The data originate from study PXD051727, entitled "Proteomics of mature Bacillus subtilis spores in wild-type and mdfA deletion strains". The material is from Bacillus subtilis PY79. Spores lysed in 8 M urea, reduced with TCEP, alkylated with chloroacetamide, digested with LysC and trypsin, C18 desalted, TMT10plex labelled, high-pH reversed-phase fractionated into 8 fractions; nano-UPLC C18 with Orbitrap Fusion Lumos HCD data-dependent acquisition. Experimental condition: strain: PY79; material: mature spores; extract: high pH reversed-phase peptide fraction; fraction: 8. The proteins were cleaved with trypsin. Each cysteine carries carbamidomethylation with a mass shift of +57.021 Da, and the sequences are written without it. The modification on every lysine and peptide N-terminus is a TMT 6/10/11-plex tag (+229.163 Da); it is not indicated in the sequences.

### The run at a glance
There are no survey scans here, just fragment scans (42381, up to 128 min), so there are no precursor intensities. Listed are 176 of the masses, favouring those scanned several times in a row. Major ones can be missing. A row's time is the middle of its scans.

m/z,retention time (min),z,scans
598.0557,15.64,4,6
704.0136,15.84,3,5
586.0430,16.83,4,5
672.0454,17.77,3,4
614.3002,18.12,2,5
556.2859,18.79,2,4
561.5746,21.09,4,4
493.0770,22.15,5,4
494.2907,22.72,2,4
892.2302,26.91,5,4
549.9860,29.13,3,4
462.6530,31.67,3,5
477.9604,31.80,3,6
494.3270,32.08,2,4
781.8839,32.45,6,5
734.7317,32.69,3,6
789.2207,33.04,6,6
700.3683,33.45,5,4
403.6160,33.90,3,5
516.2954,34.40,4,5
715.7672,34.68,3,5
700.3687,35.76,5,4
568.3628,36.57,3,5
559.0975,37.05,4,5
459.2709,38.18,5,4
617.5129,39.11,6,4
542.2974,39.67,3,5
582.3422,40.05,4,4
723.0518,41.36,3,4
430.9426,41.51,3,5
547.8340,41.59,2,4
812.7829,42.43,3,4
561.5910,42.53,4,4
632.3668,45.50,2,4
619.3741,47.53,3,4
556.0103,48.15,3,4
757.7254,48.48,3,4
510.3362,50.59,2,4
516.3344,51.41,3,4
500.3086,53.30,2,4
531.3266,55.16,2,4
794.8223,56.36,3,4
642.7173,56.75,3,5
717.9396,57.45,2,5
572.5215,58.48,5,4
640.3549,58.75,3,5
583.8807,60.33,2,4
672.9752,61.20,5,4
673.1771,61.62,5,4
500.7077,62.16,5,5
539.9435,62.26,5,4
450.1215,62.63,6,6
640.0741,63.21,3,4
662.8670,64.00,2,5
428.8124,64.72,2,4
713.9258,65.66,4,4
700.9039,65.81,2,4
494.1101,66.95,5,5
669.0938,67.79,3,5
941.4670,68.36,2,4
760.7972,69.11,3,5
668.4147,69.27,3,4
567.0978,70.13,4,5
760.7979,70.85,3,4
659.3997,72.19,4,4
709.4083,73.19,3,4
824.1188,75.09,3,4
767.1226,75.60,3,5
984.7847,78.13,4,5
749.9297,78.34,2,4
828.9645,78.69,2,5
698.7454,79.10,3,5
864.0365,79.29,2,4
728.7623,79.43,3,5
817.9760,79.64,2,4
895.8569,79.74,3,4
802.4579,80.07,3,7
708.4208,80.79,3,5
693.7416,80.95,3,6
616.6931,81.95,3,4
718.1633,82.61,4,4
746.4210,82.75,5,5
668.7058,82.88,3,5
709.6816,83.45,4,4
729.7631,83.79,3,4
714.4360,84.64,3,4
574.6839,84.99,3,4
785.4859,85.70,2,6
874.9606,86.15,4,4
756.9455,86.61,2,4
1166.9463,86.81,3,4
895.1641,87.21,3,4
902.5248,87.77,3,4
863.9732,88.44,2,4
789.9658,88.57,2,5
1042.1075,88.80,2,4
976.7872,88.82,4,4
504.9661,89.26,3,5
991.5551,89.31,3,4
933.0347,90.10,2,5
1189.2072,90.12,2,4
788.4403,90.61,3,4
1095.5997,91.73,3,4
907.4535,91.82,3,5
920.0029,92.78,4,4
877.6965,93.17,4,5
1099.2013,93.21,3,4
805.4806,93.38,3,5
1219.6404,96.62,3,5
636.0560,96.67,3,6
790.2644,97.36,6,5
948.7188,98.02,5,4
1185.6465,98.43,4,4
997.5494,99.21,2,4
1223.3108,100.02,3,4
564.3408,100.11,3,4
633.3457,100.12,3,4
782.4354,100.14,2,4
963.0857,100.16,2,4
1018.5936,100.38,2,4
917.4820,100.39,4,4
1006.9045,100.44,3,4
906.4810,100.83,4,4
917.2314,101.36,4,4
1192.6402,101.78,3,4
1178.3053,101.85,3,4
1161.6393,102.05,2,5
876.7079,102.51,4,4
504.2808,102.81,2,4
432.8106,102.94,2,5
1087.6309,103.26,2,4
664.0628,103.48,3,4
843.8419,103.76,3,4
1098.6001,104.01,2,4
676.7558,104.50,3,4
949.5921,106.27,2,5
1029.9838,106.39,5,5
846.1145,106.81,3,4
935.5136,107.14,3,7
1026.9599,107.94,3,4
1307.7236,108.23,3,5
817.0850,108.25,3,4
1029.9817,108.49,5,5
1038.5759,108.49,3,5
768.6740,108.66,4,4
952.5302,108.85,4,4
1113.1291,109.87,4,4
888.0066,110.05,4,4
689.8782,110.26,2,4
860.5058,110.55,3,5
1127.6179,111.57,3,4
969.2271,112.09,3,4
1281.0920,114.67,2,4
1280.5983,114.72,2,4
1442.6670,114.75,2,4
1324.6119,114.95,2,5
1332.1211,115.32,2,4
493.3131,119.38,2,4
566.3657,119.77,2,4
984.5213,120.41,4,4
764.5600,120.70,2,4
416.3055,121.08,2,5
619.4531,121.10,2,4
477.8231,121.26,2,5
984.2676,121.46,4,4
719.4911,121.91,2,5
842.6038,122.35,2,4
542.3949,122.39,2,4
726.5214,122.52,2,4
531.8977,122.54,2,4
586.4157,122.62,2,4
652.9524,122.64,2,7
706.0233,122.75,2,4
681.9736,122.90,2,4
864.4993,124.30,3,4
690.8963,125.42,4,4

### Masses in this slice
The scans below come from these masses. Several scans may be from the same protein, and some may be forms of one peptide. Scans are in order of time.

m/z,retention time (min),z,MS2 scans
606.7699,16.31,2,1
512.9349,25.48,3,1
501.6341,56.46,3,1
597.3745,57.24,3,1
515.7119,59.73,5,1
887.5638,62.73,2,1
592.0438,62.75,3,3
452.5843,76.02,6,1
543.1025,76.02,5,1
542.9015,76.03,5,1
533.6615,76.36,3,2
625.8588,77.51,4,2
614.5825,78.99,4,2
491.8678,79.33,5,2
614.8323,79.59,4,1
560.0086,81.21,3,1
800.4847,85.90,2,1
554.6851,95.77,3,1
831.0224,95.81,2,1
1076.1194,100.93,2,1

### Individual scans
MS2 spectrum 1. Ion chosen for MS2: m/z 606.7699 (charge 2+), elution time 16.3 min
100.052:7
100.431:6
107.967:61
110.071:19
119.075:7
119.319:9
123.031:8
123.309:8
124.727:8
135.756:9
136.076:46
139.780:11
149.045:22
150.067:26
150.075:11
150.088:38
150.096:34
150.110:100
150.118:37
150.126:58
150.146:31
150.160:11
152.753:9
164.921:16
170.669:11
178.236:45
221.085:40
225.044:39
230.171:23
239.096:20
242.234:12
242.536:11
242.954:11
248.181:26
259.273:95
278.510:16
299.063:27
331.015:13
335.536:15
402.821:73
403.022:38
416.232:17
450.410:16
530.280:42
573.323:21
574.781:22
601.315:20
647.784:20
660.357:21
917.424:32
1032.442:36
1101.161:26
Possible sequences:
- GENASGGDNY - 35%
- anything else - 65%
Peaks accounted for: 136.076 Imm-Y; 230.171 whole tag; 416.232 b2; 530.280 b3; 573.323 a4; 601.315 b4; 917.424 b8

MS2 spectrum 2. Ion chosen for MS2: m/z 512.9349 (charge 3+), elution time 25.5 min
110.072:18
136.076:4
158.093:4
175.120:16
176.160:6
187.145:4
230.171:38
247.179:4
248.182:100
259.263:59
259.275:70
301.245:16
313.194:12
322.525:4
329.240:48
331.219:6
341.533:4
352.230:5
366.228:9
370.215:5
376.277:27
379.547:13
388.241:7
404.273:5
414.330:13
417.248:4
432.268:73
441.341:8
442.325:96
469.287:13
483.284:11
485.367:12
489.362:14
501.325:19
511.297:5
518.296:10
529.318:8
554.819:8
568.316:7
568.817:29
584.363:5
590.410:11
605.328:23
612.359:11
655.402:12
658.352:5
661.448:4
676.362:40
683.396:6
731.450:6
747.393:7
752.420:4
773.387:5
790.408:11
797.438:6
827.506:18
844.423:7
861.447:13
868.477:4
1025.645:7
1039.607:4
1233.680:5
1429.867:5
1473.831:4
Possible sequences:
- TTPM(ox)ANASTIER - 99%
Peaks accounted for: 158.093 y1-NH3; 175.120 y1; 230.171 whole tag; 331.219 b1; 404.273 a2; 417.248 y3; 432.268 b2; 501.325 a3; 518.296 y4; 529.318 b3; 605.328 y5; 612.359 b4-CH4SO; 658.352 b4-H2O; 676.362 b4; 683.396 b5-CH4SO; 747.393 b5; 773.387 y7-NH3; 790.408 y7; 797.438 b6-CH4SO; 868.477 b7-CH4SO

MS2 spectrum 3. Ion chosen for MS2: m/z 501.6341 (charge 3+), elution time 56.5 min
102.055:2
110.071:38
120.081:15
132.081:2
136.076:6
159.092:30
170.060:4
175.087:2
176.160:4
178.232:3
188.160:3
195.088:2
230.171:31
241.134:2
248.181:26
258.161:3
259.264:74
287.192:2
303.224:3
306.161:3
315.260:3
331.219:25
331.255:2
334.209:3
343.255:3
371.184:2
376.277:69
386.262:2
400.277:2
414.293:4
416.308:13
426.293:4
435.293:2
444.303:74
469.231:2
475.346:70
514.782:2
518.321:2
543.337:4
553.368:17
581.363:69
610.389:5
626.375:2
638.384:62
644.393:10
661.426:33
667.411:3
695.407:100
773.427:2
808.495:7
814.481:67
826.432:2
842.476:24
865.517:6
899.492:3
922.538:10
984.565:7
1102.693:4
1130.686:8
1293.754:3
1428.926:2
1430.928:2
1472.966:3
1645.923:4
Possible sequences:
- TIHGGFWVK - 99%
Peaks accounted for: 110.071 Imm-H; 120.081 Imm-F; 159.092 Imm-W; 195.088 internal HG; 230.171 whole tag; 303.224 a1; 331.219 b1; 376.277 y1; 416.308 a2; 426.293 b2-H2O; 444.303 b2; 475.346 y2; 514.782 b7++; 553.368 a3; 581.363 b3; 610.389 a4; 638.384 b4; 644.393 y3-NH3; 661.426 y3; 667.411 a5; 695.407 b5; 808.495 y4; 814.481 a6; 842.476 b6; 865.517 y5; 922.538 y6

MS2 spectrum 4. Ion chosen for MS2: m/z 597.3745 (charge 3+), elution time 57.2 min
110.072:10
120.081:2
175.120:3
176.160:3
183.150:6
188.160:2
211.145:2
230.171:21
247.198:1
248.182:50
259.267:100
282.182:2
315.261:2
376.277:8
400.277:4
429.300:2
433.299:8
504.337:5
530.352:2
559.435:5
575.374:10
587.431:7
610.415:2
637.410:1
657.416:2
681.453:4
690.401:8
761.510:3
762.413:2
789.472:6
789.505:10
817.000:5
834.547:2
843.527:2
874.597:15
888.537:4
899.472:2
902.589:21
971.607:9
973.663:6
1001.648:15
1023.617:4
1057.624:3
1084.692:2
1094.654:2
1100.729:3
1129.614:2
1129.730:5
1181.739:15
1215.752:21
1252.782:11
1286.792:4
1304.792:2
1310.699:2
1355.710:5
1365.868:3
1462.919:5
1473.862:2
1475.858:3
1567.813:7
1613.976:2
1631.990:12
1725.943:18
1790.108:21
Possible sequences:
- KW(ox)LVVDAAGK - 90%
Peaks accounted for: 230.171 whole tag; 376.277 y1; 433.299 y2; 504.337 y3; 559.435 a1; 575.374 y4; 587.431 b1; 690.401 y5; 761.510 a2; 789.472 y6; 789.505 b2; 874.597 a3; 888.537 y7; 902.589 b3; 1100.729 b5; 1215.752 b6; 1286.792 b7

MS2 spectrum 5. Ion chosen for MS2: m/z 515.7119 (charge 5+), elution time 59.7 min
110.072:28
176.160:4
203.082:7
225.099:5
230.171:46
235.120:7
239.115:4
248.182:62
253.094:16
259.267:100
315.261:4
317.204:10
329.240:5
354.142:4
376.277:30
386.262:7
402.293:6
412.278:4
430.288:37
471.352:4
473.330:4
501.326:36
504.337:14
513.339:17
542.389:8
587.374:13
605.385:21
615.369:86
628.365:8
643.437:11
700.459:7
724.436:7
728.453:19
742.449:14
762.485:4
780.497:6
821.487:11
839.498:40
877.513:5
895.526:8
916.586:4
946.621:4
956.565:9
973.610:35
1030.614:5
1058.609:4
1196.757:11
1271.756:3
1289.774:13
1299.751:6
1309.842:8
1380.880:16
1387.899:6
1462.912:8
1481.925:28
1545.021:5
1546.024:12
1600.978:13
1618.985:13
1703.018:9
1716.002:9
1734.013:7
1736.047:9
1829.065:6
Possible sequences:
- SLANIIDHTALKPHTQK - 99%
Peaks accounted for: 110.072 Imm-H; 225.099 internal DH-CO; 230.171 whole tag; 235.120 internal PH; 239.115 internal HT; 253.094 internal DH; 317.204 b1; 354.142 internal DHT; 376.277 y1; 402.293 a2; 412.278 b2-H2O; 430.288 b2; 471.352 internal LK; 473.330 a3; 501.326 b3; 504.337 y2; 542.389 internal ALK; 587.374 y3-H2O; 605.385 y3; 615.369 b4; 643.437 internal TALK; 700.459 a5; 724.436 y4-H2O; 728.453 b5; 742.449 y4; 821.487 y5-H2O; 839.498 y5; 956.565 b7; 1196.757 y6; 1309.842 y7; 1380.880 y8; 1481.925 y9; 1600.978 y10-H2O; 1618.985 y10; 1716.002 y11-H2O; 1734.013 y11; 1736.047 b12

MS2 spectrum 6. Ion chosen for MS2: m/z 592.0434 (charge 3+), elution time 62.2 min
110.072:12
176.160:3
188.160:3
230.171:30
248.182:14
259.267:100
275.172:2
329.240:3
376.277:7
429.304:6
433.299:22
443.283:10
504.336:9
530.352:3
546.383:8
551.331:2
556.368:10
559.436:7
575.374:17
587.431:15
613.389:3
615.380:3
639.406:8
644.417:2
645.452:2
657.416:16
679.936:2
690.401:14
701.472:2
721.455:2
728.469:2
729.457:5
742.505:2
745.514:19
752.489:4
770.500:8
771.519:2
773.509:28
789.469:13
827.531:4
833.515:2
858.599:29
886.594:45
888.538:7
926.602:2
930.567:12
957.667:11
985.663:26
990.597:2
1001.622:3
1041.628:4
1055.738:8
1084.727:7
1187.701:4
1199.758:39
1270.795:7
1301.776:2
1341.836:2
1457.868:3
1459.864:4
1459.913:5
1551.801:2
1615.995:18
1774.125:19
Compared with scan 4, the neutral mass is about 15.99 Da lighter. The peaks in common include scan 4's b1, y1, y2, y3, y4, y5, y6 and y7. Moved by the same mass: scan 4's b2 to 773.509, b3 to 886.594, b5 to 1084.727, b6 to 1199.758, b7 to 1270.795.
Possible sequences:
- KWLVVDAAGK - 99%
Peaks accounted for: 230.171 whole tag; 376.277 y1; 433.299 y2; 504.336 y3; 559.436 a1; 575.374 y4; 587.431 b1; 690.401 y5; 745.514 a2; 773.509 b2; 789.469 y6; 858.599 a3; 886.594 b3; 888.538 y7; 957.667 a4; 985.663 b4; 1001.622 y8; 1084.727 b5; 1187.701 y9; 1199.758 b6; 1270.795 b7; 1341.836 b8; 1774.125 parent

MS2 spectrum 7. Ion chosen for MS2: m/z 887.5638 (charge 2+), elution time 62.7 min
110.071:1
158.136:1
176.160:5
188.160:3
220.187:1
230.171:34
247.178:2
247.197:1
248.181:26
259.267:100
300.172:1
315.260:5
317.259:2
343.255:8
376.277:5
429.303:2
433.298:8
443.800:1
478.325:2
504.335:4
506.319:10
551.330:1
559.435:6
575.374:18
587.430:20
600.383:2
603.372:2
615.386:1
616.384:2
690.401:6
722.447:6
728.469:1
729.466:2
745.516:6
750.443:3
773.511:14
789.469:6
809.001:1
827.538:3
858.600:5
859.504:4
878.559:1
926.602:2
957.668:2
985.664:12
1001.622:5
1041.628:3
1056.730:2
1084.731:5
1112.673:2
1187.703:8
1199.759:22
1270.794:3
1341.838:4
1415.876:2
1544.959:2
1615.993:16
The same neutral mass as scan 6, in a different charge state and at about the same time. Shared peaks include scan 6's y1, y2, y3, y4, y5, y6, y8 and y9.
Possible sequences:
- KWLVVDAAGK - 99%
Peaks accounted for: 230.171 whole tag; 376.277 y1; 433.298 y2; 504.335 y3; 559.435 a1; 575.374 y4; 587.430 b1; 600.383 b6++; 690.401 y5; 745.516 a2; 773.511 b2; 789.469 y6; 858.600 a3; 878.559 parent-H2O++; 957.668 a4; 985.664 b4; 1001.622 y8; 1056.730 a5; 1084.731 b5; 1187.703 y9; 1199.759 b6; 1270.794 b7; 1341.838 b8

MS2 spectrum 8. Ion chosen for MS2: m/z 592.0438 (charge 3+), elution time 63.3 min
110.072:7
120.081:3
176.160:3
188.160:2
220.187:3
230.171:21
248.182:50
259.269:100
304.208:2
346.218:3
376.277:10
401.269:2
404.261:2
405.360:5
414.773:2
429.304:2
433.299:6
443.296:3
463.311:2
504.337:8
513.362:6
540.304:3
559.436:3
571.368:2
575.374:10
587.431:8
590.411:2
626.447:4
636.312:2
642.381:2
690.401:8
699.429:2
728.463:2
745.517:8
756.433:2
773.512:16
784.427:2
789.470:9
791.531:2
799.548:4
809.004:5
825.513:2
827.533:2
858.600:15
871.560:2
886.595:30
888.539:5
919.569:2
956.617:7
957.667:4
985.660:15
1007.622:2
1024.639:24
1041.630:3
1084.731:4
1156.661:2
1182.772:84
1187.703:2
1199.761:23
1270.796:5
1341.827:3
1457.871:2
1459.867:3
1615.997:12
Same precursor as scan 6. The peaks in common include that scan's y1, y2, y3, y4, y5, y6, y7 and y9.
Possible sequences:
- KWLVVDAAGK - 99%
Peaks accounted for: 230.171 whole tag; 376.277 y1; 433.299 y2; 504.337 y3; 559.436 a1; 575.374 y4; 587.431 b1; 690.401 y5; 745.517 a2; 773.512 b2; 789.470 y6; 858.600 a3; 886.595 b3; 888.539 y7; 957.667 a4; 985.660 b4; 1084.731 b5; 1187.703 y9; 1199.761 b6; 1270.796 b7; 1341.827 b8

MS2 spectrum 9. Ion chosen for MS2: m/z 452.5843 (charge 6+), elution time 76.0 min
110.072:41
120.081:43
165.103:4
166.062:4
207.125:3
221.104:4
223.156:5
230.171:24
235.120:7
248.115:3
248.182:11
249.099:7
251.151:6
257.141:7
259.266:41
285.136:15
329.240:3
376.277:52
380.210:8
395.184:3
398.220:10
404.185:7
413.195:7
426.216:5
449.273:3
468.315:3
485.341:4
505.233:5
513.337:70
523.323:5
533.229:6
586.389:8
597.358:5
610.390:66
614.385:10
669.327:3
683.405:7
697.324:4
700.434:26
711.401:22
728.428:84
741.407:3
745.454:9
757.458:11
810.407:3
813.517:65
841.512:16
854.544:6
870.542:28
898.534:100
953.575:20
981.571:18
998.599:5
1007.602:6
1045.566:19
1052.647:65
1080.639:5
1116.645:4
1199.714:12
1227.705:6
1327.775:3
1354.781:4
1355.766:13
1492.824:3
Possible sequences:
- VRENIGM(ox)VFQHFHLFPHK - 99%
Peaks accounted for: 110.072 Imm-H; 120.081 Imm-F; 207.125 internal PH-CO; 223.156 internal HL-CO; 230.171 whole tag; 235.120 internal PH; 251.151 internal HL; 257.141 internal HF-CO; 285.136 internal HF; 329.240 b1; 376.277 y1; 398.220 internal FHL; 413.195 internal FQH; 468.315 b2-NH3; 485.341 b2; 513.337 y2; 586.389 a3; 597.358 b3-NH3; 610.390 y3; 614.385 b3; 700.434 a4; 711.401 b4-NH3; 728.428 b4; 757.458 y4; 813.517 a5; 841.512 b5; 870.542 y5; 898.534 b6; 981.571 b7-CH4SO; 1007.602 y6; 1045.566 b7; 1080.639 b8-CH4SO; 1227.705 b9-CH4SO; 1355.766 b10-CH4SO; 1492.824 b11-CH4SO

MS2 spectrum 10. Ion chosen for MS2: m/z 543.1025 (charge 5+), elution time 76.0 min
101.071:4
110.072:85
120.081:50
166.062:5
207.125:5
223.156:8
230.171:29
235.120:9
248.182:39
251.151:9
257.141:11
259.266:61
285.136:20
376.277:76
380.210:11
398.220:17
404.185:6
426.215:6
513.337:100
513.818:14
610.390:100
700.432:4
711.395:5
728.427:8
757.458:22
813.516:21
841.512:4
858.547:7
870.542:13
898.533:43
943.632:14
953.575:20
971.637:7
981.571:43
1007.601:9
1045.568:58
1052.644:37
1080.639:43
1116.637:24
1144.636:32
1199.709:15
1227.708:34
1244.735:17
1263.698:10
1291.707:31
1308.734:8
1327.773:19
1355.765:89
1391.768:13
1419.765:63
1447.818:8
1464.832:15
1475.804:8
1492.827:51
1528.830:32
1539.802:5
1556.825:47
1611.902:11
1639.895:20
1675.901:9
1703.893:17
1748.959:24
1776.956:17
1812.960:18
Possible sequences:
- VRENIGM(ox)VFQHFHLFPHK with an M+1 precursor - 99%
Peaks accounted for: 101.071 Imm-Q; 110.072 Imm-H; 120.081 Imm-F; 207.125 internal PH-CO; 223.156 internal HL-CO; 230.171 whole tag; 235.120 internal PH; 251.151 internal HL; 257.141 internal HF-CO; 285.136 internal HF; 376.277 y1; 398.220 internal FHL; 513.337 y2; 610.390 y3; 700.432 a4; 711.395 b4-NH3; 728.427 b4; 757.458 y4; 813.516 a5; 841.512 b5; 870.542 y5; 898.533 b6; 981.571 b7-CH4SO; 1007.601 y6; 1045.568 b7; 1080.639 b8-CH4SO; 1116.637 a8; 1144.636 b8; 1227.708 b9-CH4SO; 1291.707 b9; 1355.765 b10-CH4SO; 1391.768 a10; 1419.765 b10; 1492.827 b11-CH4SO; 1528.830 a11; 1539.802 b11-NH3; 1556.825 b11; 1639.895 b12-CH4SO; 1675.901 a12; 1703.893 b12; 1748.959 y12-CH4SO; 1776.956 b13-CH4SO; 1812.960 y12

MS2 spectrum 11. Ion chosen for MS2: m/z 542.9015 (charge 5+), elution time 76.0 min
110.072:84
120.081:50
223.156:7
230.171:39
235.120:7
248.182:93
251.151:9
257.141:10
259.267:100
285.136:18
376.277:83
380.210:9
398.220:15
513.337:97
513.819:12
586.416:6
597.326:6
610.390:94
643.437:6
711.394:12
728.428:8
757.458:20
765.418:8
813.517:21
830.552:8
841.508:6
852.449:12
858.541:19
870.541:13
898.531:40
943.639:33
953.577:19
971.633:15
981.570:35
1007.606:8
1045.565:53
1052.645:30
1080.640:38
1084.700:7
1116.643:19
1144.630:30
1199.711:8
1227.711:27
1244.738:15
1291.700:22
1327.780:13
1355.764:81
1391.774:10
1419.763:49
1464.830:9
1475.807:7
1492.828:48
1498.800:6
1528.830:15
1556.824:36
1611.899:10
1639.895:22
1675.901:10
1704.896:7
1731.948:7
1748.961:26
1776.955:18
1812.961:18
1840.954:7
The same neutral mass as scan 9, in a different charge state and at about the same time. Recurring here: that scan's b6, b7, y1, y2, y3, y4, y5 and y6.
Possible sequences:
- VRENIGM(ox)VFQHFHLFPHK - 99%
Peaks accounted for: 110.072 Imm-H; 120.081 Imm-F; 223.156 internal HL-CO; 230.171 whole tag; 235.120 internal PH; 251.151 internal HL; 257.141 internal HF-CO; 285.136 internal HF; 376.277 y1; 398.220 internal FHL; 513.337 y2; 610.390 y3; 711.394 b4-NH3; 728.428 b4; 757.458 y4; 813.517 a5; 841.508 b5; 852.449 b12++; 870.541 y5; 898.531 b6; 981.570 b7-CH4SO; 1007.606 y6; 1045.565 b7; 1080.640 b8-CH4SO; 1116.643 a8; 1144.630 b8; 1227.711 b9-CH4SO; 1291.700 b9; 1355.764 b10-CH4SO; 1391.774 a10; 1419.763 b10; 1492.828 b11-CH4SO; 1528.830 a11; 1556.824 b11; 1639.895 b12-CH4SO; 1748.961 y12-CH4SO; 1776.955 b13-CH4SO; 1812.961 y12; 1840.954 b13

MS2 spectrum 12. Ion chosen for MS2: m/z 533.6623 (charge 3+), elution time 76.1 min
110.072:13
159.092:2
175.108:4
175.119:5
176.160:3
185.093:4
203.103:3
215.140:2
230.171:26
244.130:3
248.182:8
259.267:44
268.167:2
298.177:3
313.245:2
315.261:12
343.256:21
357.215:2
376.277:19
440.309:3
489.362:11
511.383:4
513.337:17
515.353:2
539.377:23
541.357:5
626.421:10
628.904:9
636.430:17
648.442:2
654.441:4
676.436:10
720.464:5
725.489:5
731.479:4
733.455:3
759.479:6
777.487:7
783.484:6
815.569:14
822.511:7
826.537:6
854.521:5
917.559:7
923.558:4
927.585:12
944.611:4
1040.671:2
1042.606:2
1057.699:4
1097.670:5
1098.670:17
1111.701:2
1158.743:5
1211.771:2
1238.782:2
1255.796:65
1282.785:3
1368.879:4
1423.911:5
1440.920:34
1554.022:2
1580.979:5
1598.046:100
Possible sequences:
- IPVHTWFIK - 90%
Peaks accounted for: 110.072 Imm-H; 159.092 Imm-W; 230.171 whole tag; 315.261 a1; 343.256 b1; 376.277 y1; 440.309 b2; 489.362 y2; 511.383 a3; 539.377 b3; 636.430 y3; 648.442 a4; 676.436 b4; 759.479 b5-H2O; 777.487 b5; 822.511 y4; 923.558 y5; 1042.606 y6-H2O
Looks chimeric with: IPTLEAVLKR/3 at m/z 533.35, with 175.119 y1; 541.357 b3; 654.441 b4; 783.484 b5; 815.569 y5; 854.521 b6; 944.611 y6; 1057.699 y7; 1158.743 y8; 1255.796 y9

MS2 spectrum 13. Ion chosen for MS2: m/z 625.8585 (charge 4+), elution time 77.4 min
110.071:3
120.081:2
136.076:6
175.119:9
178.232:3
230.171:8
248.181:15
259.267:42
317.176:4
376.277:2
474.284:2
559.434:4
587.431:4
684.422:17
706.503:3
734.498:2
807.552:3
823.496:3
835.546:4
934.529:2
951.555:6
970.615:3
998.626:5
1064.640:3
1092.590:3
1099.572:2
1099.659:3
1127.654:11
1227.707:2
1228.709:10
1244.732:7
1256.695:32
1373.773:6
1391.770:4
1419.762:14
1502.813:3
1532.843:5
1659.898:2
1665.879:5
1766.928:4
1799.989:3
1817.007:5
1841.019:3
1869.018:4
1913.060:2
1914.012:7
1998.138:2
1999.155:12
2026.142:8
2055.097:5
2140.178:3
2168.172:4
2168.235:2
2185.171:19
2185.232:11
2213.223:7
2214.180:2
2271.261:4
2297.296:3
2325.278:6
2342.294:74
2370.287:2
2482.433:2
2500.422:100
Possible sequences:
- KFTYEEYLQRPLWIR - 99%
Peaks accounted for: 120.081 Imm-F; 136.076 Imm-Y; 175.119 y1; 230.171 whole tag; 474.284 y3; 559.434 a1; 587.431 b1; 684.422 y5; 706.503 a2; 734.498 b2; 807.552 a3; 823.496 y6-NH3; 835.546 b3; 951.555 y7-NH3; 1064.640 y8-NH3; 1099.659 a5; 1127.654 b5; 1227.707 y9-NH3; 1228.709 a6; 1244.732 y9; 1256.695 b6; 1373.773 y10; 1391.770 a7; 1419.762 b7; 1502.813 y11; 1532.843 b8; 1665.879 y12; 1766.928 y13; 1799.989 b10-NH3; 1817.007 b10; 1914.012 y14; 2185.232 a13; 2213.223 b13; 2500.422 parent

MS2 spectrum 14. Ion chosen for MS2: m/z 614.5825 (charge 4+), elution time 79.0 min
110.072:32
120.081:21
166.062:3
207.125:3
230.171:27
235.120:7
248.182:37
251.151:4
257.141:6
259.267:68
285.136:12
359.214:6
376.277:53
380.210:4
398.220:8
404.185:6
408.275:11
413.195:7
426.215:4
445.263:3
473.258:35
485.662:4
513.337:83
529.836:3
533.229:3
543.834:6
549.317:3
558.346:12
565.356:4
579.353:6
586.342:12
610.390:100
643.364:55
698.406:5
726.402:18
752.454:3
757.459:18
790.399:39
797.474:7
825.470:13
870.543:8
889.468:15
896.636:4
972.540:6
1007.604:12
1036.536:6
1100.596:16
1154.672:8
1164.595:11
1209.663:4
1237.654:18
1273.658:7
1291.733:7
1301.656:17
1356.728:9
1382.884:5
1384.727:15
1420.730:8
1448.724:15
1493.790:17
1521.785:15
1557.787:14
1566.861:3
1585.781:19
Compared with scan 9, the neutral mass is about 255.16 Da lighter. Recurring here: that scan's y1, y2, y3, y4, y5 and y6. Shifted by that mass: scan 9's b3 to 359.214 (b1 here), b4 to 473.258 (b2 here), b5 to 586.342 (b3 here), b6 to 643.364 (b4 here), b7 to 790.399 (b5 here).
Possible sequences:
- ENIGM(ox)VFQHFHLFPHK - 99%
Peaks accounted for: 110.072 Imm-H; 120.081 Imm-F; 207.125 internal PH-CO; 230.171 whole tag; 235.120 internal PH; 251.151 internal HL; 257.141 internal HF-CO; 285.136 internal HF; 359.214 b1; 376.277 y1; 398.220 internal FHL; 413.195 internal FQH; 445.263 a2; 473.258 b2; 513.337 y2; 558.346 a3; 586.342 b3; 610.390 y3; 643.364 b4; 726.402 b5-CH4SO; 757.459 y4; 790.399 b5; 825.470 b6-CH4SO; 870.543 y5; 889.468 b6; 972.540 b7-CH4SO; 1007.604 y6; 1036.536 b7; 1100.596 b8-CH4SO; 1154.672 y7; 1164.595 b8; 1237.654 b9-CH4SO; 1273.658 a9; 1291.733 y8; 1301.656 b9; 1384.727 b10-CH4SO; 1420.730 a10; 1448.724 b10; 1521.785 b11-CH4SO; 1557.787 a11; 1566.861 y10; 1585.781 b11

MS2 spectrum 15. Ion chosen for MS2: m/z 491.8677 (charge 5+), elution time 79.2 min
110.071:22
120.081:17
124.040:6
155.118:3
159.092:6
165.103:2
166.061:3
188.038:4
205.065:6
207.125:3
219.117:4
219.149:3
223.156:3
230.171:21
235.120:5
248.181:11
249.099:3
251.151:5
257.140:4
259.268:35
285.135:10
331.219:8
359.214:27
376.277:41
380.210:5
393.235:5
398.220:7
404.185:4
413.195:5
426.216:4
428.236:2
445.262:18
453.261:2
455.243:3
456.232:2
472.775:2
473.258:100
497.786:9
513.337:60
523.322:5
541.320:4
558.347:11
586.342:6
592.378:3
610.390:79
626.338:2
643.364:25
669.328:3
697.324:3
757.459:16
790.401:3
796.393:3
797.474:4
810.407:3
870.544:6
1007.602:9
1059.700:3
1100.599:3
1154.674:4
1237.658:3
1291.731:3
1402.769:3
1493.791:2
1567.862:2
The same neutral mass as scan 14, in a different charge state and at about the same time. Shared peaks include scan 14's y1, y2, y3, y4, y5, y6, y7 and y8.
Possible sequences:
- ENIGM(ox)VFQHFHLFPHK - 99%
Peaks accounted for: 110.071 Imm-H; 120.081 Imm-F; 205.065 internal GM(ox); 207.125 internal PH-CO; 223.156 internal HL-CO; 230.171 whole tag; 235.120 internal PH; 251.151 internal HL; 257.140 internal HF-CO; 285.135 internal HF; 331.219 a1; 359.214 b1; 376.277 y1; 398.220 internal FHL; 413.195 internal FQH; 445.262 a2; 455.243 b2-H2O; 456.232 b2-NH3; 473.258 b2; 513.337 y2; 558.347 a3; 586.342 b3; 592.378 y3-H2O; 610.390 y3; 626.338 b4-NH3; 643.364 b4; 757.459 y4; 790.401 b5; 870.544 y5; 1007.602 y6; 1100.599 b8-CH4SO; 1154.674 y7; 1237.658 b9-CH4SO; 1291.731 y8; 1402.769 y9-NH3

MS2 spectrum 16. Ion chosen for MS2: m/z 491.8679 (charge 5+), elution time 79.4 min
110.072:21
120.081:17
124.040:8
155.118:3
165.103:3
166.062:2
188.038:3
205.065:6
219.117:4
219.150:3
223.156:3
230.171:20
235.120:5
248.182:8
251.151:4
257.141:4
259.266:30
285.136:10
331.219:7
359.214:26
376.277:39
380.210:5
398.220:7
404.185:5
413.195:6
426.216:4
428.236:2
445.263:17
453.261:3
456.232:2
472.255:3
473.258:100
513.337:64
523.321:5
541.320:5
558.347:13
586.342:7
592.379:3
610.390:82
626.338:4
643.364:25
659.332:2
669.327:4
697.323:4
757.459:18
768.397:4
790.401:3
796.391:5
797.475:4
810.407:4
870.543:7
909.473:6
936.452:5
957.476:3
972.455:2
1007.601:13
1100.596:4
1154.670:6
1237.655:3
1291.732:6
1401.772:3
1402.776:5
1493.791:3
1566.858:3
Same precursor as scan 15 and at about the same time. The peaks in common include scan 15's y1, y2, y3, y4, y5, y6, y7 and y8.
Possible sequences:
- ENIGM(ox)VFQHFHLFPHK - 99%
Peaks accounted for: 110.072 Imm-H; 120.081 Imm-F; 205.065 internal GM(ox); 223.156 internal HL-CO; 230.171 whole tag; 235.120 internal PH; 251.151 internal HL; 257.141 internal HF-CO; 285.136 internal HF; 331.219 a1; 359.214 b1; 376.277 y1; 398.220 internal FHL; 413.195 internal FQH; 445.263 a2; 456.232 b2-NH3; 473.258 b2; 513.337 y2; 558.347 a3; 586.342 b3; 592.379 y3-H2O; 610.390 y3; 626.338 b4-NH3; 643.364 b4; 757.459 y4; 790.401 b5; 870.543 y5; 1007.601 y6; 1100.596 b8-CH4SO; 1154.670 y7; 1237.655 b9-CH4SO; 1291.732 y8; 1402.776 y9-NH3; 1566.858 y10

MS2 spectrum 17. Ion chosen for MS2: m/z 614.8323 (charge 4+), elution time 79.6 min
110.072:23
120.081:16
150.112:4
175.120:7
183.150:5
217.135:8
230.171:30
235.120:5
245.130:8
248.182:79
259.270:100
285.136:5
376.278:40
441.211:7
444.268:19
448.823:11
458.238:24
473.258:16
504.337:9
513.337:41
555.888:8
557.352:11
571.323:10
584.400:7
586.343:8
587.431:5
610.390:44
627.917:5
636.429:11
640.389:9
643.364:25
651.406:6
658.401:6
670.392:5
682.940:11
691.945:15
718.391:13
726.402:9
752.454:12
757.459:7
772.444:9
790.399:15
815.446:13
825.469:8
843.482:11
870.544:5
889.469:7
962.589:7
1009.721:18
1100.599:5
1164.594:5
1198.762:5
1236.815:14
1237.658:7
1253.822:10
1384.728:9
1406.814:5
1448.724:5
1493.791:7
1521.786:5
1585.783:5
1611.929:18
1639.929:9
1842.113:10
Possible sequences:
- ENIGM(ox)VFQHFHLFPHK with an M+1 precursor - 99%
Peaks accounted for: 110.072 Imm-H; 120.081 Imm-F; 230.171 whole tag; 376.278 y1; 473.258 b2; 513.337 y2; 586.343 b3; 610.390 y3; 643.364 b4; 726.402 b5-CH4SO; 757.459 y4; 790.399 b5; 825.469 b6-CH4SO; 870.544 y5; 889.469 b6; 1100.599 b8-CH4SO; 1164.594 b8; 1237.658 b9-CH4SO; 1384.728 b10-CH4SO; 1448.724 b10; 1521.786 b11-CH4SO; 1585.783 b11

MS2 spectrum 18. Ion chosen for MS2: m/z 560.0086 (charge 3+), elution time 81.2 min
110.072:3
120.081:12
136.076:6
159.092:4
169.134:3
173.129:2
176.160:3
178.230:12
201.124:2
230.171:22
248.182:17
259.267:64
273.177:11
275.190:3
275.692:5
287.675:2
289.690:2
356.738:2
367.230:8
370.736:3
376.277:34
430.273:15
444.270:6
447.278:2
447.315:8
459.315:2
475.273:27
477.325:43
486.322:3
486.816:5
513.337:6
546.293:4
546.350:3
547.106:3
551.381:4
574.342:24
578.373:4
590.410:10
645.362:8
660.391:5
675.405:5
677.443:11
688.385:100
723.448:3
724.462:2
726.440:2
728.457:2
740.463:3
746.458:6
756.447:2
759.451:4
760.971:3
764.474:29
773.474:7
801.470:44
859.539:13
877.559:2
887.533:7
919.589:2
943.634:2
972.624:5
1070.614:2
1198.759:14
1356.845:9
Possible sequences:
- SSAVNLLSSLTK - 99%
Peaks accounted for: 173.129 internal LS-CO; 201.124 internal LS; 230.171 whole tag; 376.277 y1; 430.273 y6-H2O++; 447.278 a3; 459.315 y2-H2O; 475.273 b3; 477.325 y2; 486.816 y7-H2O++; 546.350 a4; 574.342 b4; 590.410 y3; 660.391 a5; 677.443 y4; 688.385 b5; 746.458 y5-H2O; 764.474 y5; 773.474 a6; 801.470 b6; 877.559 y6; 972.624 y7-H2O; 1070.614 b9-H2O

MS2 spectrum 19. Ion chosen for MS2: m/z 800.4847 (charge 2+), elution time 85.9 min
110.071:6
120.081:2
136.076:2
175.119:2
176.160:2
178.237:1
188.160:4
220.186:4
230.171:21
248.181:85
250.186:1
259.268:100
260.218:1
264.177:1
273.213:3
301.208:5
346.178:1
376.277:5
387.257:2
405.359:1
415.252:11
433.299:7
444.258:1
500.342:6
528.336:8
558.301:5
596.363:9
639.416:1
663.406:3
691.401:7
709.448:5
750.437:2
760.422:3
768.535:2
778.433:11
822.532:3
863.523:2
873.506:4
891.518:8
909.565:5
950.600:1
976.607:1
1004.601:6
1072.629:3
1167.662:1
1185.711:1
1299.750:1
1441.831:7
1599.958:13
Possible sequences:
- ANLYSLLYGK - 90%
Peaks accounted for: 136.076 Imm-Y; 230.171 whole tag; 273.213 a1; 301.208 b1; 376.277 y1; 387.257 a2; 415.252 b2; 433.299 y2; 500.342 a3; 528.336 b3; 596.363 y3; 663.406 a4; 691.401 b4; 709.448 y4; 750.437 a5; 760.422 b5-H2O; 778.433 b5; 822.532 y5; 863.523 a6; 873.506 b6-H2O; 891.518 b6; 909.565 y6; 976.607 a7; 1004.601 b7; 1072.629 y7; 1167.662 b8; 1185.711 y8; 1299.750 y9; 1599.958 parent

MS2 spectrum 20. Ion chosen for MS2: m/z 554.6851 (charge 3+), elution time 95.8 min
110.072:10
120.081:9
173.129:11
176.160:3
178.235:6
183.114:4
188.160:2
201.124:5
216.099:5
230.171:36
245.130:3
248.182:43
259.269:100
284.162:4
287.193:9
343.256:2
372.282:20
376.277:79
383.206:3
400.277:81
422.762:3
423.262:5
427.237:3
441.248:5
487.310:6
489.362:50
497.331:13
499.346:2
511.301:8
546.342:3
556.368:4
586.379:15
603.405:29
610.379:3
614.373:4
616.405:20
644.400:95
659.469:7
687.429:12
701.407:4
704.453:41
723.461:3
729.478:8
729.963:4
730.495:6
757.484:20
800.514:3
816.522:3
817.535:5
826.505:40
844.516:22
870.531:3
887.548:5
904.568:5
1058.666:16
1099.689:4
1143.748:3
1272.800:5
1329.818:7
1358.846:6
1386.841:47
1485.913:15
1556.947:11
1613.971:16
Possible sequences:
- GIPFISITNLK with an M+1 precursor - 99%
Peaks accounted for: 120.081 Imm-F; 173.129 internal IS-CO; 183.114 internal IS-H2O; 201.124 internal IS; 216.099 internal TN; 230.171 whole tag; 245.130 internal PF; 287.193 b1; 372.282 a2; 376.277 y1; 400.277 b2; 489.362 y2; 497.331 b3; 586.379 y3-NH3; 603.405 y3; 616.405 a4; 644.400 b4; 687.429 y4-NH3; 704.453 y4; 757.484 b5; 800.514 y5-NH3; 816.522 a6; 817.535 y5; 826.505 b6-H2O; 844.516 b6; 887.548 y6-NH3; 904.568 y6

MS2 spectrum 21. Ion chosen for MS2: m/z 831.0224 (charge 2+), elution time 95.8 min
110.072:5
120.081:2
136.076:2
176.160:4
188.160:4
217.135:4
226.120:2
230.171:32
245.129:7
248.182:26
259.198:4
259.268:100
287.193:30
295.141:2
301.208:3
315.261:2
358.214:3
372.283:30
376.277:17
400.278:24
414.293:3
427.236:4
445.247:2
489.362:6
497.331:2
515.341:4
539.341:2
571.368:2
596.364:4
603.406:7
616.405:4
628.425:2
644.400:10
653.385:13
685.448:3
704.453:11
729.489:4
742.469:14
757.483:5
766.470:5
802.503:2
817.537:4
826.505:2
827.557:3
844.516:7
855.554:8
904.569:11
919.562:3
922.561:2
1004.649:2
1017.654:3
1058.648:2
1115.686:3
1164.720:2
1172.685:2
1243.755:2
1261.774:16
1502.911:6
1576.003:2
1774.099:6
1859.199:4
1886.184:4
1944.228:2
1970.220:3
Possible sequences:
- GIPFISITNLK - 99%
Peaks accounted for: 120.081 Imm-F; 230.171 whole tag; 259.198 a1; 287.193 b1; 358.214 internal IPF; 372.283 a2; 376.277 y1; 400.278 b2; 445.247 internal PFIS; 489.362 y2; 497.331 b3; 603.406 y3; 616.405 a4; 644.400 b4; 704.453 y4; 729.489 a5; 757.483 b5; 817.537 y5; 826.505 b6-H2O; 844.516 b6; 904.569 y6; 1017.654 y7; 1058.648 b8; 1164.720 y8; 1172.685 b9; 1243.755 y9-H2O; 1261.774 y9

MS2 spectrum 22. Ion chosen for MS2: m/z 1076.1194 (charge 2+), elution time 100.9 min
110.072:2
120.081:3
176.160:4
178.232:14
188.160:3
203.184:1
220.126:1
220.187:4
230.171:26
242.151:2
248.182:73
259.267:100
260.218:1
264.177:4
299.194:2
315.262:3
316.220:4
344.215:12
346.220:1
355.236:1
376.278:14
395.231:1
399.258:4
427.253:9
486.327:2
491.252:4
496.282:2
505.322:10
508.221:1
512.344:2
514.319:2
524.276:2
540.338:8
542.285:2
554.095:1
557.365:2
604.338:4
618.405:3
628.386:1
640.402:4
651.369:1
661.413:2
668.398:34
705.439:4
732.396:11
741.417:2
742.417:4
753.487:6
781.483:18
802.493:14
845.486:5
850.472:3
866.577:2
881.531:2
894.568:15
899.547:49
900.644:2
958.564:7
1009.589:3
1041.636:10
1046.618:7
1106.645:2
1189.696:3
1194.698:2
Possible sequences:
- NM(ox)LQIIFFPPSIEK - 99%
Peaks accounted for: 120.081 Imm-F; 230.171 whole tag; 316.220 a1; 344.215 b1; 355.236 internal LQI; 376.278 y1; 395.231 internal PPSI; 427.253 b2-CH4SO; 491.252 b2; 505.322 y2; 524.276 internal PPSIE; 540.338 b3-CH4SO; 604.338 b3; 618.405 y3; 668.398 b4-CH4SO; 705.439 y4; 732.396 b4; 781.483 b5-CH4SO; 802.493 y5; 845.486 b5; 881.531 y6-H2O; 894.568 b6-CH4SO; 899.547 y6; 958.564 b6; 1041.636 b7-CH4SO; 1046.618 y7

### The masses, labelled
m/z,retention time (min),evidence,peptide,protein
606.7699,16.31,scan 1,GENASGGDNY (only a guess),"deoC, if the peptide is right"
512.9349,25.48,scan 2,TTPM(ox)ANASTIER,rplM
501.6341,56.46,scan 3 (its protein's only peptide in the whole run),TIHGGFWVK,yebE (rests on one peptide)
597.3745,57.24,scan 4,KW(ox)LVVDAAGK,rplM
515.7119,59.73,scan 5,SLANIIDHTALKPHTQK,deoC
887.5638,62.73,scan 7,KWLVVDAAGK,rplM
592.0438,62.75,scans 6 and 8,KWLVVDAAGK,rplM
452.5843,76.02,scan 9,VRENIGM(ox)VFQHFHLFPHK,artM
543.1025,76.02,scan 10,VRENIGM(ox)VFQHFHLFPHK with an M+1 precursor,artM
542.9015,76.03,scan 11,VRENIGM(ox)VFQHFHLFPHK,artM
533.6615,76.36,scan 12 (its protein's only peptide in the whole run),IPVHTWFIK,yybB (rests on one peptide)
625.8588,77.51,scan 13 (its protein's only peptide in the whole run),KFTYEEYLQRPLWIR,clsA (rests on one peptide)
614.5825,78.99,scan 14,ENIGM(ox)VFQHFHLFPHK,artM
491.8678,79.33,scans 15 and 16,ENIGM(ox)VFQHFHLFPHK,artM
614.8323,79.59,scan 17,ENIGM(ox)VFQHFHLFPHK with an M+1 precursor,artM
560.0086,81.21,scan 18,SSAVNLLSSLTK,yhzB
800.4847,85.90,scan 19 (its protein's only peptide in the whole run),ANLYSLLYGK,yfhO (rests on one peptide)
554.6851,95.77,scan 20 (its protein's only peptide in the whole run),GIPFISITNLK with an M+1 precursor,glvR (rests on one peptide)
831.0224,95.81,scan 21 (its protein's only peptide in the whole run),GIPFISITNLK,glvR (rests on one peptide)
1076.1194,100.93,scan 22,NM(ox)LQIIFFPPSIEK,yhzB

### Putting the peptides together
- Scans 2, 4, 6, 7 and 8: 2 peptides of Large ribosomal subunit protein uL13 (rplM, P70974). These scans cover residues 3-24 of its 145 residues.
- Scans 9, 10, 11, 14, 15, 16 and 17: 2 peptides of Arginine transport ATP-binding protein ArtM (artM, P54537). These scans cover residues 75-92 of its 240 residues.
- Scans 18 and 22: 2 peptides of Uncharacterized protein YhzB (yhzB, O31588). These scans cover residues 166-191 of its 207 residues.